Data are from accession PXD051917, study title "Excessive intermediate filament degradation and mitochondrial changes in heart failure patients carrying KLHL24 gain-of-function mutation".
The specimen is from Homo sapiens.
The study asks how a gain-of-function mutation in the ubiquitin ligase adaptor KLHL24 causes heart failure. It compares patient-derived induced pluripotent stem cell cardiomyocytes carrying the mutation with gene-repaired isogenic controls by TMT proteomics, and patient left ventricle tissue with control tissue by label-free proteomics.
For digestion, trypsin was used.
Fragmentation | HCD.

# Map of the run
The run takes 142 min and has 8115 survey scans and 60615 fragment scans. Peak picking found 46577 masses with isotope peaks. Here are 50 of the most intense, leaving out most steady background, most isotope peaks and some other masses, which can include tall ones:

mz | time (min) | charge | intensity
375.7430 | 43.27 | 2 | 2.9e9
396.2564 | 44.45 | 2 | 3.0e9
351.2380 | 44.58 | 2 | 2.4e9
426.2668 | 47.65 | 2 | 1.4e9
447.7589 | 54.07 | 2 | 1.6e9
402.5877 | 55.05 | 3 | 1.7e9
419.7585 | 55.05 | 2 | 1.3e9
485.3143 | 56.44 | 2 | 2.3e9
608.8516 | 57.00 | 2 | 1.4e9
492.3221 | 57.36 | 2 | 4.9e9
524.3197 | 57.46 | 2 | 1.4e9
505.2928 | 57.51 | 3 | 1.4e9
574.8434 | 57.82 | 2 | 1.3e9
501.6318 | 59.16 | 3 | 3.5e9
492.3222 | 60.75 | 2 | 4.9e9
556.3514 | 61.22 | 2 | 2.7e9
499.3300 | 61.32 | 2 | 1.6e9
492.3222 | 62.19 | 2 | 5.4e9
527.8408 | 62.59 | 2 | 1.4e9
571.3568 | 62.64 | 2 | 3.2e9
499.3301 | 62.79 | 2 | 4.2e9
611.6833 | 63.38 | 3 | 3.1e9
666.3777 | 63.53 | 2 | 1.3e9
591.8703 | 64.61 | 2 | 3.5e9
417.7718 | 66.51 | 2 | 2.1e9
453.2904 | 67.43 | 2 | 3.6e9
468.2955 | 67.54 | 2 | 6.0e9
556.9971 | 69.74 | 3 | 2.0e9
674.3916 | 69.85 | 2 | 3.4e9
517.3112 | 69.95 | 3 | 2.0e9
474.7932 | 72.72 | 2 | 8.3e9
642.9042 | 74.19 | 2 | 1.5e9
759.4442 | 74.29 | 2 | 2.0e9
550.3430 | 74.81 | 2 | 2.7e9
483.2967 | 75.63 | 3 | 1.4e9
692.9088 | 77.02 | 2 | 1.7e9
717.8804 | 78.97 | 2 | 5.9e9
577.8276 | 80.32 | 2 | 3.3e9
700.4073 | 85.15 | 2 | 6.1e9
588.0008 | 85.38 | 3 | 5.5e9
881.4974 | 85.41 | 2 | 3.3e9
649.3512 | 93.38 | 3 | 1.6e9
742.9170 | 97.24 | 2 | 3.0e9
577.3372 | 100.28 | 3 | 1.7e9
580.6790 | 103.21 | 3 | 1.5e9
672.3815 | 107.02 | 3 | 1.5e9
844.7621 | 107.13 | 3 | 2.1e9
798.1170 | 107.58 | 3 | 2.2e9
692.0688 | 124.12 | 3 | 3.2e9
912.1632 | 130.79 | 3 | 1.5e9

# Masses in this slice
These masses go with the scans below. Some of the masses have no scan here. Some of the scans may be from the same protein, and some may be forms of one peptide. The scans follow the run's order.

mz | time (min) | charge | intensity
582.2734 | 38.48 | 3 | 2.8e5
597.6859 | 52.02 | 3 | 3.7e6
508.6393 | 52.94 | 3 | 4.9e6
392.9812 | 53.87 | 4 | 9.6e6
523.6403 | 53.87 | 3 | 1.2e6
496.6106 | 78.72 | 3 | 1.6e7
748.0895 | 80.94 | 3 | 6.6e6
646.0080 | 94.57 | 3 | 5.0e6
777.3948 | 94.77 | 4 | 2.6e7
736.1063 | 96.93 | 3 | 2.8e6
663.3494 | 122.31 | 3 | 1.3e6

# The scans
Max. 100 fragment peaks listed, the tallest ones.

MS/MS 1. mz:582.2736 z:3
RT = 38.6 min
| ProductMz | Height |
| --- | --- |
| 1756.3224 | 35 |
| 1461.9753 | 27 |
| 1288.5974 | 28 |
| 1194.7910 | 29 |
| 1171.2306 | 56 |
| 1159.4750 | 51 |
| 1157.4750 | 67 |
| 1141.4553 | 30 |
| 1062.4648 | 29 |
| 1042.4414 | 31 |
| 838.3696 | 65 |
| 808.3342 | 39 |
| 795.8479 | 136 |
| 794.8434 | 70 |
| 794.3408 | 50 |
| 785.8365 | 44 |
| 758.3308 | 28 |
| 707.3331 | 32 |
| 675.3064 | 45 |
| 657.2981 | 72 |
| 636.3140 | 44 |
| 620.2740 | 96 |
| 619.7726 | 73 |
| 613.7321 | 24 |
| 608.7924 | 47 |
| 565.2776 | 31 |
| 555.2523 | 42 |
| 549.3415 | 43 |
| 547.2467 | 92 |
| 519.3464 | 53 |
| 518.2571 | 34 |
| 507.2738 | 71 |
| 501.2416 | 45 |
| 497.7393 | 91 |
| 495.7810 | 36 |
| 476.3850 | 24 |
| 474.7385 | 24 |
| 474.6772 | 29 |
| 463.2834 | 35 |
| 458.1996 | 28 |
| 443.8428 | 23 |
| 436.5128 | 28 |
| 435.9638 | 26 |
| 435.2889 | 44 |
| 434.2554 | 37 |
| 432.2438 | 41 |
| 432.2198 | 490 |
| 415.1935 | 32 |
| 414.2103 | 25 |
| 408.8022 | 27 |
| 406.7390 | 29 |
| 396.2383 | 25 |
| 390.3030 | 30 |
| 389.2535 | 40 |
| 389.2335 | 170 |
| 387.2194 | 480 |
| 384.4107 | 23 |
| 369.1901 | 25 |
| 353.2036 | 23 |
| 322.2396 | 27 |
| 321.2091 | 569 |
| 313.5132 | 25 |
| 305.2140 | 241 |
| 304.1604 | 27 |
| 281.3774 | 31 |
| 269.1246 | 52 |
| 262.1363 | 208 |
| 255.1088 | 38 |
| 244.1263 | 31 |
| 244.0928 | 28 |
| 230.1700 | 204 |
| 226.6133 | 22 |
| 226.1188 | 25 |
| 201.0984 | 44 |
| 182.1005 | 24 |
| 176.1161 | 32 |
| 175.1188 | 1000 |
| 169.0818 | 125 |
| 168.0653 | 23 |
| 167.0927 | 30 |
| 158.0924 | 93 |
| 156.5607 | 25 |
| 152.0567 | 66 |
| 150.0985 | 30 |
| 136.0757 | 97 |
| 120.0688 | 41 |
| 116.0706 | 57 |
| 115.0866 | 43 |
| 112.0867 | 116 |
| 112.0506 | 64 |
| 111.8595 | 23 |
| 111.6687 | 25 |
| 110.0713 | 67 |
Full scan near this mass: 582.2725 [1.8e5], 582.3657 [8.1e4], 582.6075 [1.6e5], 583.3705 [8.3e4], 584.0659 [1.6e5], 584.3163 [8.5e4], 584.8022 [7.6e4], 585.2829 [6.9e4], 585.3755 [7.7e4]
Possible peptides:
1. [+304.2071]-SDEDRYQN[+0.9840]GAER (confidence 99%)
Peaks accounted for:
112.09  imm. R-NH3
136.08  imm. Y
158.09  y1-NH3
175.12  y1
244.09  int. N[+0.9840]GA
304.16  y2
305.21  whole tag
414.21  y4-H2O
415.19  y4-NH3
432.22  y4
497.74  y8²⁺
507.27  b2
547.25  y5
555.25  y9²⁺
619.77  y10²⁺
620.27  y10²⁺ iso1
636.31  b3
657.30  b8²⁺
675.31  y6
838.37  y7

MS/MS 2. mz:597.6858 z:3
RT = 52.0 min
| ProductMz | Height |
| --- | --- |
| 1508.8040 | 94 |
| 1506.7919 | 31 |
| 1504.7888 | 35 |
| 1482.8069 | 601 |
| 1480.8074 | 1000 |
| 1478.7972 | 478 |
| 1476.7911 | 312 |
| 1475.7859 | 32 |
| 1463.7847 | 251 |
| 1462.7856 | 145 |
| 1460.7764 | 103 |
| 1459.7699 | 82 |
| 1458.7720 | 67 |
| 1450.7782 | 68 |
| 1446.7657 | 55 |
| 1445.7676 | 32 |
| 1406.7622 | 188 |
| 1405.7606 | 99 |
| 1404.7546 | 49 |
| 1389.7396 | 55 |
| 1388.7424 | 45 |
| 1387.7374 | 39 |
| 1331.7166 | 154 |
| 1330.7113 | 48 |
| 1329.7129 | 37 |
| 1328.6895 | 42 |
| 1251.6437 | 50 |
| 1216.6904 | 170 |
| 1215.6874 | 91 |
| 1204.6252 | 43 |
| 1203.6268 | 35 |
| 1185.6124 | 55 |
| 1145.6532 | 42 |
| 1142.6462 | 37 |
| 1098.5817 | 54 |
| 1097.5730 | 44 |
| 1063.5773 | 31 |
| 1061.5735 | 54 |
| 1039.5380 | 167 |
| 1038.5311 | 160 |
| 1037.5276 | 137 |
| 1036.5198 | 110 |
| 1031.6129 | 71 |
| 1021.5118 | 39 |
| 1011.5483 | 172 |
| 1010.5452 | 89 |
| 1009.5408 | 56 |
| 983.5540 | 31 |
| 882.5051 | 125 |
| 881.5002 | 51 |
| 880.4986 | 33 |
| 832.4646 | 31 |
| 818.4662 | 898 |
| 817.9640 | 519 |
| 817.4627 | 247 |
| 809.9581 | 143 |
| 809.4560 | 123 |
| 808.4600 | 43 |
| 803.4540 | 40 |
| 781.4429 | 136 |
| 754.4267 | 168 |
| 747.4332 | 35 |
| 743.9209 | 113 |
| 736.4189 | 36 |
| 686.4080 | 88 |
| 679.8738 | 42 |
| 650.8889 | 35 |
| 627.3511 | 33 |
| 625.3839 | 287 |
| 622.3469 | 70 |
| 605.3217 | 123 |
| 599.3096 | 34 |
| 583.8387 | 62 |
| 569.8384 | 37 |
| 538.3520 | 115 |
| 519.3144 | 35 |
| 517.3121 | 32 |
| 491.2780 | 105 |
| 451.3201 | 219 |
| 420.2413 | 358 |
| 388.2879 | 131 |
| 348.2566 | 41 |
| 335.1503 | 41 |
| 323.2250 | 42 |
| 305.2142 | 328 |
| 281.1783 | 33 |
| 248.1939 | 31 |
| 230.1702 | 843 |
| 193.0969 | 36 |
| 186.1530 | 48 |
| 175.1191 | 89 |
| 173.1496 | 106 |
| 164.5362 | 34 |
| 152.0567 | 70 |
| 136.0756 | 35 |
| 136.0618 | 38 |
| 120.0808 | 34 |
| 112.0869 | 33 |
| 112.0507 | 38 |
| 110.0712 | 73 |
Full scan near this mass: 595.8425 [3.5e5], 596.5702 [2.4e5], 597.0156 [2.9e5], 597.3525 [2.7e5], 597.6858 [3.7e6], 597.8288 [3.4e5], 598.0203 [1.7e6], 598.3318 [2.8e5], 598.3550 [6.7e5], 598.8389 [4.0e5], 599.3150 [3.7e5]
Possible peptides:
1. [+304.2071]-DANK[+304.2071]ESSK[+304.2071] (confidence 90%)
Peaks accounted for:
305.21  whole tag
420.24  b1
451.32  y1
491.28  b2
519.31  b4²⁺
538.35  y2
583.84  b5²⁺
605.32  b3
625.38  y3
627.35  b6²⁺
650.89  y6²⁺
686.41  y7²⁺
736.42  y4-H2O
754.43  y4

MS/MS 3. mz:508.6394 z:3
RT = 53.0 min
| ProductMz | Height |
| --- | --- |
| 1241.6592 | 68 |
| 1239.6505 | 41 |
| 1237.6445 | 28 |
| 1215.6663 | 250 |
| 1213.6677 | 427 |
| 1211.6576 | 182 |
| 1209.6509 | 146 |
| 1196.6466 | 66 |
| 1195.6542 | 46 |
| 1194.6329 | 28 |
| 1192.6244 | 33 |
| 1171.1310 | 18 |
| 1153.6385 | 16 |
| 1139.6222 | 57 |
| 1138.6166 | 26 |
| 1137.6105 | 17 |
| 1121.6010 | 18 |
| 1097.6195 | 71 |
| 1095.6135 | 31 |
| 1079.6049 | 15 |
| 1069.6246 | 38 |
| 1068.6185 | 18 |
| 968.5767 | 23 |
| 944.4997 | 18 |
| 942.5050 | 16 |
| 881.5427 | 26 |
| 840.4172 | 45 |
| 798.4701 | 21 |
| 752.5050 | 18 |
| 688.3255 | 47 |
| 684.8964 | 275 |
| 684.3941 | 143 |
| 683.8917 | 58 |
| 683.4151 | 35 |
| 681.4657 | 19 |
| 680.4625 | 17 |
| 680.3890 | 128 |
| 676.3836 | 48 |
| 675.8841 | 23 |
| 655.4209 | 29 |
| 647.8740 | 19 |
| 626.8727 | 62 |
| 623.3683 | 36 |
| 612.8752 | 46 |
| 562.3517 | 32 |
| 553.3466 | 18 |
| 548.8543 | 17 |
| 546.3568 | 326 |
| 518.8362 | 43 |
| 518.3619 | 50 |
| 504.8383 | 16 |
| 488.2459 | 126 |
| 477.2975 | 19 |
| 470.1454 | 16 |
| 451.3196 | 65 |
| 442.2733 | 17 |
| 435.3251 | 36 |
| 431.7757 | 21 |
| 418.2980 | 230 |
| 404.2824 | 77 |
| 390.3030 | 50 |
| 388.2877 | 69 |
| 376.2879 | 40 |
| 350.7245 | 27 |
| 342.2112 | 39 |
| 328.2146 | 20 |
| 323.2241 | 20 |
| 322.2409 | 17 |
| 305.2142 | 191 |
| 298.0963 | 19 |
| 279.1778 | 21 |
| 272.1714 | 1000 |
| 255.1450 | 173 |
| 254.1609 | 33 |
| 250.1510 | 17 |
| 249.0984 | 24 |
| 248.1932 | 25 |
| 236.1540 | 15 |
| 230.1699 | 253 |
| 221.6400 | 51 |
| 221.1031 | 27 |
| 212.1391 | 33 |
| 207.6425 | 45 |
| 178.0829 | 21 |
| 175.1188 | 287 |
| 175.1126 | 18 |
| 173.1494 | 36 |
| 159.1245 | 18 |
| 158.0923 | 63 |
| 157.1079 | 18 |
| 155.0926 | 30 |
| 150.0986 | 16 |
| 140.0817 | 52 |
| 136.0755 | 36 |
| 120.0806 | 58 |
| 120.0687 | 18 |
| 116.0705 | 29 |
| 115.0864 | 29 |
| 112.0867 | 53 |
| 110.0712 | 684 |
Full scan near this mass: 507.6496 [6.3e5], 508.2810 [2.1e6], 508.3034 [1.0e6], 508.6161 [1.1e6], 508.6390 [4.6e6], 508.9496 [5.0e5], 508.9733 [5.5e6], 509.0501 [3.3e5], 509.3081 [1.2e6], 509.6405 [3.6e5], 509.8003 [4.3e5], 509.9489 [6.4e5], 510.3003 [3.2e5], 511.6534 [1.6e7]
Possible peptides:
1. [+304.2071]-VK[+304.2071]AESEPR (confidence 99%)
Peaks accounted for:
112.09  imm. R-NH3
157.11  y1-H2O
158.09  y1-NH3
175.12  y1
254.16  y2-H2O
255.15  y2-NH3
272.17  y2
305.21  whole tag
376.29  a1
404.28  b1
488.25  y4
518.84  b4²⁺
553.35  b5-H2O²⁺
562.35  b5²⁺
626.87  b6²⁺
688.33  y6
Apparently also in the isolation window: [+304.2071]-LQHC[+57.0215]GDGK[+304.2071], 3+, precursor 508.28. Ions: y1 451.32, b2 546.36, y3 623.37, y4 680.39, b3 683.42, y5 840.42

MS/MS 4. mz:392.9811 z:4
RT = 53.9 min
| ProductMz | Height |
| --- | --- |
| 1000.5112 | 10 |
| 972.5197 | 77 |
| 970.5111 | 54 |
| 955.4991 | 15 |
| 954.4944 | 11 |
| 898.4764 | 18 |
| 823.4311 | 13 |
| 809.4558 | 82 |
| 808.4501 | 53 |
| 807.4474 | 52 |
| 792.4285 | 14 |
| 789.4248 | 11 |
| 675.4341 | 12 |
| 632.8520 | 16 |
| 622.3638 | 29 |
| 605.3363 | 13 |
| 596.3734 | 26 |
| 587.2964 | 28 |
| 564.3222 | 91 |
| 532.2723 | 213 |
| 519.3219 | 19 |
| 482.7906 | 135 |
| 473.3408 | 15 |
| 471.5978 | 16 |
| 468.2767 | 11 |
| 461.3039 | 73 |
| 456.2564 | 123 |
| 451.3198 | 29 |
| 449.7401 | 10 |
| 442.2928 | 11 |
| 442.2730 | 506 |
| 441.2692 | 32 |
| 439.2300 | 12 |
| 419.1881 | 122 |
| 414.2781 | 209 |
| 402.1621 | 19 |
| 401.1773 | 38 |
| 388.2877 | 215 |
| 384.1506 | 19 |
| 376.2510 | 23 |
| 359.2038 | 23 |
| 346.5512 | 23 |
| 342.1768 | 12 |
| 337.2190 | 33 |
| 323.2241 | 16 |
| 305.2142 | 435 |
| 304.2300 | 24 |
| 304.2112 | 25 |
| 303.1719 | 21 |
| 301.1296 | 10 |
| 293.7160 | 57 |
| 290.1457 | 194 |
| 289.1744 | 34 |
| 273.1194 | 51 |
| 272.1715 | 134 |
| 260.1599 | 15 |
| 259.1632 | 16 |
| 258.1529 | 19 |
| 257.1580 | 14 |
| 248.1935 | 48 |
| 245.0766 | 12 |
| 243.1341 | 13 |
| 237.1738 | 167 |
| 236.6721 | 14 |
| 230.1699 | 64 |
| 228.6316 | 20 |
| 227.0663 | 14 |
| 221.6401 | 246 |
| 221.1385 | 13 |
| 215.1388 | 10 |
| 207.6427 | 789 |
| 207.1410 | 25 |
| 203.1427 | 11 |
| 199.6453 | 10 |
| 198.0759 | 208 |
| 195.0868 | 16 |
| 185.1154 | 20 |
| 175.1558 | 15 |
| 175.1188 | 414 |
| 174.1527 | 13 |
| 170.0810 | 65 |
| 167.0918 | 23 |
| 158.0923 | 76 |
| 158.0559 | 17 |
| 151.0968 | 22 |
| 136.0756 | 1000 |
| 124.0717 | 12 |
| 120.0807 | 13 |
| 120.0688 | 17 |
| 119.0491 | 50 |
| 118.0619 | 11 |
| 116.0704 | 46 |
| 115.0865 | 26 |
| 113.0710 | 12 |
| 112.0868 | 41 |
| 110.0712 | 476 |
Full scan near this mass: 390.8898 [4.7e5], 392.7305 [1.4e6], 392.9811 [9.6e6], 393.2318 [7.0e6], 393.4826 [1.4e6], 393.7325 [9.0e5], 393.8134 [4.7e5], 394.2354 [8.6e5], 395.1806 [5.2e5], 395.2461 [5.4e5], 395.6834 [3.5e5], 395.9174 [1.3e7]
Possible peptides:
1. [+304.2071]-HYK[+304.2071]IEDR (confidence 99%)
Peaks accounted for:
110.07  imm. H
112.09  imm. R-NH3
136.08  imm. Y
158.09  y1-NH3
175.12  y1
215.14  int. IE-CO
221.64  b1²⁺
227.07  int. ED-H2O
243.13  int. IE
245.08  int. ED
273.12  y2-NH3
290.15  y2
303.17  b2²⁺
305.21  whole tag
346.55  b3³⁺
401.18  y3-H2O
402.16  y3-NH3
414.28  a1
419.19  y3
442.27  b1
482.79  y5²⁺
519.32  b3²⁺
532.27  y4
564.32  y6²⁺
596.37  int. YK[+304.2071]
605.34  b2
675.43  int. K[+304.2071]IE

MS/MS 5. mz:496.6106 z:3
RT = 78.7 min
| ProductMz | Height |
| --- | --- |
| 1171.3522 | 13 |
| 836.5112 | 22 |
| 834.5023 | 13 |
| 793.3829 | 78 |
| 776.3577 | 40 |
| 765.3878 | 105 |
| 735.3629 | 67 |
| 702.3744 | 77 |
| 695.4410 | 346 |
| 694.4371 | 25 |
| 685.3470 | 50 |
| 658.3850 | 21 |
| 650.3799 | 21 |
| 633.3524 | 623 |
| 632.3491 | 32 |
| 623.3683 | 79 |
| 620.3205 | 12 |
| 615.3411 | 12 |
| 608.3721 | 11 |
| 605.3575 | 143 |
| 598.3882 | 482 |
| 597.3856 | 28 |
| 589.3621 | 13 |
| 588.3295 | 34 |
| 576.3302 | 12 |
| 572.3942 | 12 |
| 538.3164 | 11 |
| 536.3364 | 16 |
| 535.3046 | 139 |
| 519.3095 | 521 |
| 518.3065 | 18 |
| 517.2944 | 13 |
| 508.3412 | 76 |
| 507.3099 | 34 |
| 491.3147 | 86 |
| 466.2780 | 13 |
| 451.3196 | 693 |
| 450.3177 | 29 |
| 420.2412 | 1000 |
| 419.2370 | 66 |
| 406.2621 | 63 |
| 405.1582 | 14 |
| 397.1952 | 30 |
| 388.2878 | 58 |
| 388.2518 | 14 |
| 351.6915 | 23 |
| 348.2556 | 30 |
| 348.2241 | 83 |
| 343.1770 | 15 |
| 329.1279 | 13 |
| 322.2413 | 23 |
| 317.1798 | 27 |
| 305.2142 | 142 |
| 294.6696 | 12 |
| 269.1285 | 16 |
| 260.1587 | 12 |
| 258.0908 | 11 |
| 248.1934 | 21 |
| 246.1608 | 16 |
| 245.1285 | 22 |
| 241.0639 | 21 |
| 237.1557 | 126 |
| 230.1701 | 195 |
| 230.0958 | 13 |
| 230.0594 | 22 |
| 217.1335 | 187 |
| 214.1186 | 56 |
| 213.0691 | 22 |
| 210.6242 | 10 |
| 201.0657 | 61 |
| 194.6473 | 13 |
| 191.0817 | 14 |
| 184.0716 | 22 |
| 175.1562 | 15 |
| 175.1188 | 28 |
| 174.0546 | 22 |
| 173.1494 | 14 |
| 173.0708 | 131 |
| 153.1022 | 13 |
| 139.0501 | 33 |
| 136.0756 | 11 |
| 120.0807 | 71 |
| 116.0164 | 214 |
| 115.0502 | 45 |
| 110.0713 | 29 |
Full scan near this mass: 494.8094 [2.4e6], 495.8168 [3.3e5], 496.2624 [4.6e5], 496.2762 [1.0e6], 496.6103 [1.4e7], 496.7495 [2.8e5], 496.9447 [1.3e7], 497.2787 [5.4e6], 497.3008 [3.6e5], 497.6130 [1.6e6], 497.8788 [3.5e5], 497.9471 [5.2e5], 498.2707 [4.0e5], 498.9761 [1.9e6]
Possible peptides:
1. [+304.2071]-DVNC[+57.0215]PFK[+304.2071] (confidence 99%)
Peaks accounted for:
120.08  imm. F
214.12  int. VN
217.13  int. PF-CO
230.10  int. C[+57.0215]P-CO
245.13  int. PF
258.09  int. C[+57.0215]P
305.21  whole tag
348.22  y3²⁺
405.16  int. C[+57.0215]PF
420.24  b1
451.32  y1
491.31  a2
519.31  b2
598.39  y2
605.36  a3
615.34  b3-H2O
633.35  b3
695.44  y3
765.39  a4
776.36  b4-NH3
793.38  b4

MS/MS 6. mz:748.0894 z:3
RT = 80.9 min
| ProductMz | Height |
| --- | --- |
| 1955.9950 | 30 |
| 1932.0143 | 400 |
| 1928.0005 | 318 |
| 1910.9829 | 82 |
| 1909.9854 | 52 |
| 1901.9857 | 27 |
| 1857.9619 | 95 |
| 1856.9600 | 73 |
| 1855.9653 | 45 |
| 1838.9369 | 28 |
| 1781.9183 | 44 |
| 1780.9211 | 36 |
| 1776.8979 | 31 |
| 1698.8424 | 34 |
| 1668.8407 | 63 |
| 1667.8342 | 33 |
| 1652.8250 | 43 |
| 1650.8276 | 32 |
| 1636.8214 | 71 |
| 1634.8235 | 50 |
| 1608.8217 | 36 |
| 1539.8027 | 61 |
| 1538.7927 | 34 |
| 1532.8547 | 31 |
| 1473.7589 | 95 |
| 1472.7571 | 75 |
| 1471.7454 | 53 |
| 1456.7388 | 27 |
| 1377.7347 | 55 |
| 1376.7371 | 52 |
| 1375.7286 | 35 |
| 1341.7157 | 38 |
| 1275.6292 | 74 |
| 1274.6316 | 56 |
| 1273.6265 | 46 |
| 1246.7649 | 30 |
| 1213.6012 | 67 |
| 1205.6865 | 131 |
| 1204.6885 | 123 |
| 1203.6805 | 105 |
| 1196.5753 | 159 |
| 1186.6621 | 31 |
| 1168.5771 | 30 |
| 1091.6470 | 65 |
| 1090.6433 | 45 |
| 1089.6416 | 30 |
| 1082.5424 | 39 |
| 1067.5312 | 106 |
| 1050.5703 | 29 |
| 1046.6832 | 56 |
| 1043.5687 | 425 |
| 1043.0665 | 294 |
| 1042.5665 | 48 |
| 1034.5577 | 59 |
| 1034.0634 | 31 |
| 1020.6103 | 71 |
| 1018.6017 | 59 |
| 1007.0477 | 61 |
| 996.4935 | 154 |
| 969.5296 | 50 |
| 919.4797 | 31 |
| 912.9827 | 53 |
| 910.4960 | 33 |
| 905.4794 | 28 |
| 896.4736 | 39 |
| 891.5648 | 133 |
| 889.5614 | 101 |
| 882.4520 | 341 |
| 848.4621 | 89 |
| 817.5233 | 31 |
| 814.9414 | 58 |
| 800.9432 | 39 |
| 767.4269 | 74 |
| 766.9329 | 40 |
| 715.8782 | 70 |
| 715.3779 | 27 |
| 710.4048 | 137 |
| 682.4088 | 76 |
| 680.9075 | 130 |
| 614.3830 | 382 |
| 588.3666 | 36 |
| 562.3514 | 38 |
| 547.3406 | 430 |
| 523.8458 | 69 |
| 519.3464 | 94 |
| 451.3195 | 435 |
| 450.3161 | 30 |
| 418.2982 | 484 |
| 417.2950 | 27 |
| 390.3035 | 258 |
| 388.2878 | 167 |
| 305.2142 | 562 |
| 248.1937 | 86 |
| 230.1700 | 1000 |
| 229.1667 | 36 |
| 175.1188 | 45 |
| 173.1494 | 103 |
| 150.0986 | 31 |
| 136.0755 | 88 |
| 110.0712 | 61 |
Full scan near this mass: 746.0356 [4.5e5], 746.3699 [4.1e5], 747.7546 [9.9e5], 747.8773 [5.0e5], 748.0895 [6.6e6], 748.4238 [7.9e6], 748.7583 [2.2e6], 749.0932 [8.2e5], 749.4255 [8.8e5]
Possible peptides:
1. [+304.2071]-LEYGDNAEK[+304.2071]YK[+304.2071] (confidence 99%)
Peaks accounted for:
136.08  imm. Y
305.21  whole tag
390.30  a1
418.30  b1
451.32  y1
519.35  a2
523.85  y3²⁺
547.34  b2
588.37  y4²⁺
614.38  y2
680.91  y6²⁺
682.41  a3
710.40  b3
766.93  y8²⁺
767.43  b4
814.94  b9²⁺
848.46  y9²⁺
882.45  b5
896.47  b10²⁺
912.98  y10²⁺
996.49  b6
1046.68  y3
1067.53  b7
1168.58  a8
1196.58  b8
1246.76  y5
1532.85  y8

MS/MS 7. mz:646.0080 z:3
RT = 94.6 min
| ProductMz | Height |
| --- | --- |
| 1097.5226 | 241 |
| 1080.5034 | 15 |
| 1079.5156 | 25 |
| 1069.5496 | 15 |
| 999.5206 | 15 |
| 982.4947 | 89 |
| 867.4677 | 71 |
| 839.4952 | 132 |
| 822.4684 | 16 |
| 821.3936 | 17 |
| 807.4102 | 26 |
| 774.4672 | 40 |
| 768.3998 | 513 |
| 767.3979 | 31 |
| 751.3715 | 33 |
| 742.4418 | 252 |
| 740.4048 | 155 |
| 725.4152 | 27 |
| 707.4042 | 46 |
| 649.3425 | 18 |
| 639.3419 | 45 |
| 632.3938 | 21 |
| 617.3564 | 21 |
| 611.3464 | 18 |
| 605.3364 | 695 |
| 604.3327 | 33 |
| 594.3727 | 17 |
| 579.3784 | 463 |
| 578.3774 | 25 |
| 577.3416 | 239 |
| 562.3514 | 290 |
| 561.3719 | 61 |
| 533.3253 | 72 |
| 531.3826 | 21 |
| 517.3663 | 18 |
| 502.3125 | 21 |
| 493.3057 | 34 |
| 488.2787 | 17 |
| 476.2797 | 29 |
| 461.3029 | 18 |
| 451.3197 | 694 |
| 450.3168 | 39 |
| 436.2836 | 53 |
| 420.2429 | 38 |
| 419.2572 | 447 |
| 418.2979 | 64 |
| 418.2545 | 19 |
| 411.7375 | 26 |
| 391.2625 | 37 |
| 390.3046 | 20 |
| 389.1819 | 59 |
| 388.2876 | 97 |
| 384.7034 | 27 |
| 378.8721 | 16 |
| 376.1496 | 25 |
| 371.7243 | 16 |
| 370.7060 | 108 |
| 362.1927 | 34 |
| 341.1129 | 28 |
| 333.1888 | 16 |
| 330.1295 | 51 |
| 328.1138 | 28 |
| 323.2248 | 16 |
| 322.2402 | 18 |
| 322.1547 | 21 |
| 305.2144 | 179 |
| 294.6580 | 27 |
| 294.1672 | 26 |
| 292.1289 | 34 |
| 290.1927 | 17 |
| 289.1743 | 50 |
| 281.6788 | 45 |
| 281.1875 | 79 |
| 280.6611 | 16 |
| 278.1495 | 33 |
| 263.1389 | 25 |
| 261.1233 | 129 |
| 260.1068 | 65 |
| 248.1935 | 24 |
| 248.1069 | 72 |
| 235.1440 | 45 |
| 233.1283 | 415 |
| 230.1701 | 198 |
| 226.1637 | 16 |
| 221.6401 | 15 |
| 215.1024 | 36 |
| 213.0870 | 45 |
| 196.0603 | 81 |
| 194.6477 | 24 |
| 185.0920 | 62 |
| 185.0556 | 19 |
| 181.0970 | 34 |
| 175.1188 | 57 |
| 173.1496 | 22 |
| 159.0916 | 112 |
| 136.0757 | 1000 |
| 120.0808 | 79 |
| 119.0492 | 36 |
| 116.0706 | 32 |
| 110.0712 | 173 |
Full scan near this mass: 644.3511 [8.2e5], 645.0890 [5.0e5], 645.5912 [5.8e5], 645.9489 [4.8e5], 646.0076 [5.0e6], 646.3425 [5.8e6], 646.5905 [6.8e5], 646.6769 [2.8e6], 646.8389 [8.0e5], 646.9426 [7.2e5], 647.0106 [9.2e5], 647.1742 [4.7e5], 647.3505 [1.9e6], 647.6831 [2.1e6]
Possible peptides:
1. [+304.2071]-NWYVDDPYQK[+304.2071] (confidence 99%)
Peaks accounted for:
136.08  imm. Y
159.09  imm. W
185.09  int. DP-CO
213.09  int. DP
215.10  int. VD
226.16  y1²⁺
233.13  int. PY-CO
235.14  int. YV-CO
261.12  int. PY
263.14  int. YV
281.68  y2-NH3²⁺
290.19  y2²⁺
292.13  int. YQ
305.21  whole tag
328.11  int. DDP
330.13  int. VDD
371.72  y3²⁺
376.15  int. DPY
389.18  int. PYQ
391.26  a1
411.74  y4-NH3²⁺
419.26  b1
451.32  y1
561.37  y2-H2O
562.35  y2-NH3
577.34  a2
579.38  y2
605.34  b2
725.42  y3-NH3
740.40  a3
742.44  y3
751.37  b3-NH3
768.40  b3
822.47  y4-NH3
839.50  y4
867.47  b4
982.49  b5
1069.55  y6
1079.52  b6-H2O
1080.50  b6-NH3
1097.52  b6

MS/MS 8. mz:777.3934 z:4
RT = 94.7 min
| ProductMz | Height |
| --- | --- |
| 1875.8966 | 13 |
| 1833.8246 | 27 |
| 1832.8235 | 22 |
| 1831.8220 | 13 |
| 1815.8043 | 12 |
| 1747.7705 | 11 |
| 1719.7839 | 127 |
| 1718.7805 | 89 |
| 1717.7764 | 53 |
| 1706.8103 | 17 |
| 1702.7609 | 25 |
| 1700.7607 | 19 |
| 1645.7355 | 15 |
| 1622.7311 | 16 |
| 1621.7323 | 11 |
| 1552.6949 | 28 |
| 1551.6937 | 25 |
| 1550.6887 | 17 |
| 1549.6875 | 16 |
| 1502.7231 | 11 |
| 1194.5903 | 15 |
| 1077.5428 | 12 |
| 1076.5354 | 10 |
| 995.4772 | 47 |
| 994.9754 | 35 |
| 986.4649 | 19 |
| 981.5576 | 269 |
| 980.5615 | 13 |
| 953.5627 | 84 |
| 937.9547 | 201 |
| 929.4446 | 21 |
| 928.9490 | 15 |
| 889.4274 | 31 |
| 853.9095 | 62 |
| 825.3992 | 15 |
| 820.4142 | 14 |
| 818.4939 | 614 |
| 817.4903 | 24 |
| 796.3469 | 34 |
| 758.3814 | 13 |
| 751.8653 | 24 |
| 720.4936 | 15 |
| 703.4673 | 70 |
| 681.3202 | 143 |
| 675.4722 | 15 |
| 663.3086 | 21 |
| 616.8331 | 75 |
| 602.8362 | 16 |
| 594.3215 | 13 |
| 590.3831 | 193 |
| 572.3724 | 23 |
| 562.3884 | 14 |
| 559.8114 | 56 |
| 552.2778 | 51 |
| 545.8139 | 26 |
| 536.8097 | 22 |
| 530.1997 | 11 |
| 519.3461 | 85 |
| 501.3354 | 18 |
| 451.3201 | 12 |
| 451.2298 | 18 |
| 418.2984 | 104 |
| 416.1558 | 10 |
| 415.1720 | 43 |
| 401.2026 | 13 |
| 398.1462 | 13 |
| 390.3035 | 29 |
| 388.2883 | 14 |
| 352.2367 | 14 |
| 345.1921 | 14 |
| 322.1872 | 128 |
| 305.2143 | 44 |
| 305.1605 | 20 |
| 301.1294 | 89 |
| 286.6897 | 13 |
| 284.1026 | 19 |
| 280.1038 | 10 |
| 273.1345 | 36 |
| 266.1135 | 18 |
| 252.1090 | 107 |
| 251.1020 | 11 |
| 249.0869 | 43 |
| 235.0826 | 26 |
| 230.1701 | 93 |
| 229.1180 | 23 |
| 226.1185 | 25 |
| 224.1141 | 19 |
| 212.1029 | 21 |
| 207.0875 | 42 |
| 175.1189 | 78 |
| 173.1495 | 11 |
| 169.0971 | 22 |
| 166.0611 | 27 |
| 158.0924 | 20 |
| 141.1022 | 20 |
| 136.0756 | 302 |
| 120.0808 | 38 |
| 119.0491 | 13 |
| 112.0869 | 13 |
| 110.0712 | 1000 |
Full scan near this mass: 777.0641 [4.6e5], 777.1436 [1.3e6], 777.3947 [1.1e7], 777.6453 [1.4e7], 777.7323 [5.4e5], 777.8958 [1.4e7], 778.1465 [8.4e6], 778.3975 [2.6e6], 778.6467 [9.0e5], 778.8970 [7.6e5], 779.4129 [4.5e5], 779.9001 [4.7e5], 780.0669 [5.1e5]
Possible peptides:
1. [+304.2071]-LTALDYHNPAGFNC[+57.0215]K[+304.2071]DETEFR (confidence 99%)
Peaks accounted for:
110.07  imm. H
112.09  imm. R-NH3
120.08  imm. F
136.08  imm. Y
141.10  int. PA-CO
158.09  y1-NH3
169.10  int. PA
175.12  y1
212.10  int. NP
224.11  int. HN-CO
226.12  y3²⁺
229.12  int. LD
252.11  int. HN
273.13  int. YH-CO
301.13  int. YH
305.16  y2-NH3
305.21  whole tag
322.19  y2
390.30  a1
401.20  int. TALD
415.17  int. YHN
416.16  int. DYH
418.30  b1
451.23  y3
501.34  b2-H2O
519.35  b2
530.20  int. DYHN
552.28  y4
559.81  b7²⁺
562.39  a3
572.37  b3-H2O
590.38  b3
616.83  b8²⁺
663.31  y5-H2O
675.47  a4
681.32  y5
703.47  b4
751.87  y9²⁺
796.35  y6
818.49  b5
825.40  y10²⁺
853.91  y11²⁺
889.43  y12²⁺
928.95  y13-H2O²⁺
929.44  y13-NH3²⁺
937.95  y13²⁺
953.56  a6
981.56  b6
986.46  y14-NH3²⁺
994.98  y14²⁺
995.48  y14²⁺ iso1
1502.72  y9
1706.81  y11

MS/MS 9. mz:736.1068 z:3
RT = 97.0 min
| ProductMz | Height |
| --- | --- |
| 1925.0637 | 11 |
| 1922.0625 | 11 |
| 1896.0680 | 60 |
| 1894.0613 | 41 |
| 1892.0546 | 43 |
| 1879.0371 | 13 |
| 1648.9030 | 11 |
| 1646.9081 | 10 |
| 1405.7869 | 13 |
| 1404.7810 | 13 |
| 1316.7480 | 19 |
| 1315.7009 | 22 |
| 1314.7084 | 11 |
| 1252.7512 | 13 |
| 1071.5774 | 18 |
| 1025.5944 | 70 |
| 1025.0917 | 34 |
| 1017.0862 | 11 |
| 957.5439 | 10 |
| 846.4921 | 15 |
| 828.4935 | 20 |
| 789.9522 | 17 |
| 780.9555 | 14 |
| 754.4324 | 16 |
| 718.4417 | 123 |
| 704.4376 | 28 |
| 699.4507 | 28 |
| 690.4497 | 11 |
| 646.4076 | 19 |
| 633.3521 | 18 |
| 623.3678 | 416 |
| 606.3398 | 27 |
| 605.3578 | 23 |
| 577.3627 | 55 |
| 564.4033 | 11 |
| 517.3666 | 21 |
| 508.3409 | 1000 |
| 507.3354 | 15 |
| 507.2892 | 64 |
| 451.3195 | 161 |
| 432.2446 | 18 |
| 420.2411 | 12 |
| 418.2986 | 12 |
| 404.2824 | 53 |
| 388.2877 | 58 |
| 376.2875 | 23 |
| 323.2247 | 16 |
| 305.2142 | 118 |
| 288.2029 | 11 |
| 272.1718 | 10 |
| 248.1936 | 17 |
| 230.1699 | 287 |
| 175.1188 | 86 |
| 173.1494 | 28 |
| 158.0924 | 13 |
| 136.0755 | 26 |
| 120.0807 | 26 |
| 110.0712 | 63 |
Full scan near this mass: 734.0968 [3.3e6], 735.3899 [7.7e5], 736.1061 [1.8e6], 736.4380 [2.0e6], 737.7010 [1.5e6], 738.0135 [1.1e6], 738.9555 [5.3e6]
Possible peptides:
1. [+304.2071]-VLEGK[+304.2071]NEEALQVLR (confidence 90%)
Peaks accounted for:
158.09  y1-NH3
175.12  y1
288.20  y2
305.21  whole tag
376.29  a1
404.28  b1
517.37  b2
646.41  b3
699.45  y6
754.43  b8²⁺
780.96  y11²⁺
789.95  b9²⁺
828.49  y7
846.49  b10²⁺
957.54  y8
1071.58  y9

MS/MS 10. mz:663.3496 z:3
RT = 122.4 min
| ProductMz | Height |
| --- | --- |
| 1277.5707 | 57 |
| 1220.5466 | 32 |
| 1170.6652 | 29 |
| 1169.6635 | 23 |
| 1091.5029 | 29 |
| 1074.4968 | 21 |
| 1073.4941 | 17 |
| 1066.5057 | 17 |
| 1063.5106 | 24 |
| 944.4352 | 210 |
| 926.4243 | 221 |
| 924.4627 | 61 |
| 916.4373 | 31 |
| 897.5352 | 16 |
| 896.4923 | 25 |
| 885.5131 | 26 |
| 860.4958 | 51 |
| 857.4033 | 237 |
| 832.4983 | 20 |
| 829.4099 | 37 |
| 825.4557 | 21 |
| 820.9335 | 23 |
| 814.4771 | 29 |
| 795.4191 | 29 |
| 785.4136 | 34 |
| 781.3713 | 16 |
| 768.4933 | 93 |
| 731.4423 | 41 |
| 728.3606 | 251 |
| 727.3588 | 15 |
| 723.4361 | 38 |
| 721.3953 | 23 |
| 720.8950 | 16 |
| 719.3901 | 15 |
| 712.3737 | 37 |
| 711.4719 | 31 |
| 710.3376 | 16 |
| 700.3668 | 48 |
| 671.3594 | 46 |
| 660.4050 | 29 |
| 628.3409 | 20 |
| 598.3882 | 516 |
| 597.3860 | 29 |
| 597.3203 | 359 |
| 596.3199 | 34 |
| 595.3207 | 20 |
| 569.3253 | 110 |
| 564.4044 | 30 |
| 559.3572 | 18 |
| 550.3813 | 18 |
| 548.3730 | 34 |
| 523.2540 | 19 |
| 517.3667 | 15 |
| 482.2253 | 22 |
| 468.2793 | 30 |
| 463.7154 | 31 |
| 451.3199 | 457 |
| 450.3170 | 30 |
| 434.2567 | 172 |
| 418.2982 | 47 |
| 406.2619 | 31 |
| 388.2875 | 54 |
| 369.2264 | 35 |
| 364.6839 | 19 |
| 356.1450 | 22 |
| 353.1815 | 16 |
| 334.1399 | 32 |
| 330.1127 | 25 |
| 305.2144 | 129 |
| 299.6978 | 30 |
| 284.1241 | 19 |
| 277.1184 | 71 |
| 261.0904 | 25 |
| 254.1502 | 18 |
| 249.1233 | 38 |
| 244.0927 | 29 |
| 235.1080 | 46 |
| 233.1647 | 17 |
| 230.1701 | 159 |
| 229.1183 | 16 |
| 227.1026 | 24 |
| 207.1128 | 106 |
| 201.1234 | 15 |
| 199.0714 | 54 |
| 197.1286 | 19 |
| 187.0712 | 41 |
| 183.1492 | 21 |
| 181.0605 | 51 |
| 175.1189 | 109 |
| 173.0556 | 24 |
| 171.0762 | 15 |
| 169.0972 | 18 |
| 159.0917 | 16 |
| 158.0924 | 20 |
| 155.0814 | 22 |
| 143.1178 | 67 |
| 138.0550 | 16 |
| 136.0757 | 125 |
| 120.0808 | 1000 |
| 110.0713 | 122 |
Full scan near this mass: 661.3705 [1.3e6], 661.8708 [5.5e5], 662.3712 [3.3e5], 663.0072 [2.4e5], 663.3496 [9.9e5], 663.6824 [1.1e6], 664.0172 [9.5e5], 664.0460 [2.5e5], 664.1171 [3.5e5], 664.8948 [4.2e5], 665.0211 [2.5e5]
Possible peptides:
1. [+304.2071]-EYMESFEGIFK[+304.2071] (confidence 99%)
Peaks accounted for:
120.08  imm. F
136.08  imm. Y
187.07  int. EG
207.11  int. SF-CO
235.11  int. SF
249.12  int. FE-CO
261.09  int. ME
277.12  int. FE
299.70  y2²⁺
305.21  whole tag
334.14  int. FEG
406.26  a1
434.26  b1
451.32  y1
569.33  a2
597.32  b2
598.39  y2
700.37  a3
711.47  y3
728.36  b3
768.49  y4
829.41  a4
857.40  b4
897.54  y5
916.44  a5
926.42  b5-H2O
944.44  b5
1063.51  a6
1073.49  b6-H2O
1074.50  b6-H2O iso1
1091.50  b6
1220.55  b7
1277.57  b8
Apparently also in the isolation window: [+304.2071]-LSFAHPPSAEVEAIALATLHDR, 4+, precursor 663.11. Ions: y1 175.12, y6 712.37, b4 723.44, y7 825.46, b5 860.50, y8 896.49

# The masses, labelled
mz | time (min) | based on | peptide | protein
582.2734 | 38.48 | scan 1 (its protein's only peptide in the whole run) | [+304.2071]-SDEDRYQN[+0.9840]GAER | CWC22 (rests on one peptide)
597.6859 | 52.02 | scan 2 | [+304.2071]-DANK[+304.2071]ESSK[+304.2071] | MLLT1
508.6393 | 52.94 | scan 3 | [+304.2071]-VK[+304.2071]AESEPR | MLLT1
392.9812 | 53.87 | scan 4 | [+304.2071]-HYK[+304.2071]IEDR | RTRAF
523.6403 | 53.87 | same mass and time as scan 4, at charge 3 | [+304.2071]-HYK[+304.2071]IEDR | RTRAF
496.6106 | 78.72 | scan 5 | [+304.2071]-DVNC[+57.0215]PFK[+304.2071] | RTRAF
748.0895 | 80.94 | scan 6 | [+304.2071]-LEYGDNAEK[+304.2071]YK[+304.2071] | RTRAF
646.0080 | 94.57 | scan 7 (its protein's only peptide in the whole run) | [+304.2071]-NWYVDDPYQK[+304.2071] | MRPL35 (rests on one peptide)
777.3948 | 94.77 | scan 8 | [+304.2071]-LTALDYHNPAGFNC[+57.0215]K[+304.2071]DETEFR | RTRAF
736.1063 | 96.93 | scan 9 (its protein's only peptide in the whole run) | [+304.2071]-VLEGK[+304.2071]NEEALQVLR | CCDC69 (rests on one peptide)
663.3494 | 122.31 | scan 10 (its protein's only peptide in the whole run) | [+304.2071]-EYMESFEGIFK[+304.2071] | CWC22 (rests on one peptide)

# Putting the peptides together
- Scans 1 and 10: 2 peptides of Pre-mRNA-splicing factor CWC22 homolog (CWC22, Q9HCG8). These scans cover residues 520-530 and 866-877 of its 908 residues.
- Scans 2 and 3: 2 peptides of Protein ENL (MLLT1, Q03111). These scans cover residues 183-190 and 341-348 of its 559 residues.
- Scans 4, 5, 6 and 8: 4 peptides of RNA transcription, translation and transport factor protein (RTRAF, Q9Y224). These scans cover residues 6-26, 39-45, 66-72 and 90-100 of its 244 residues.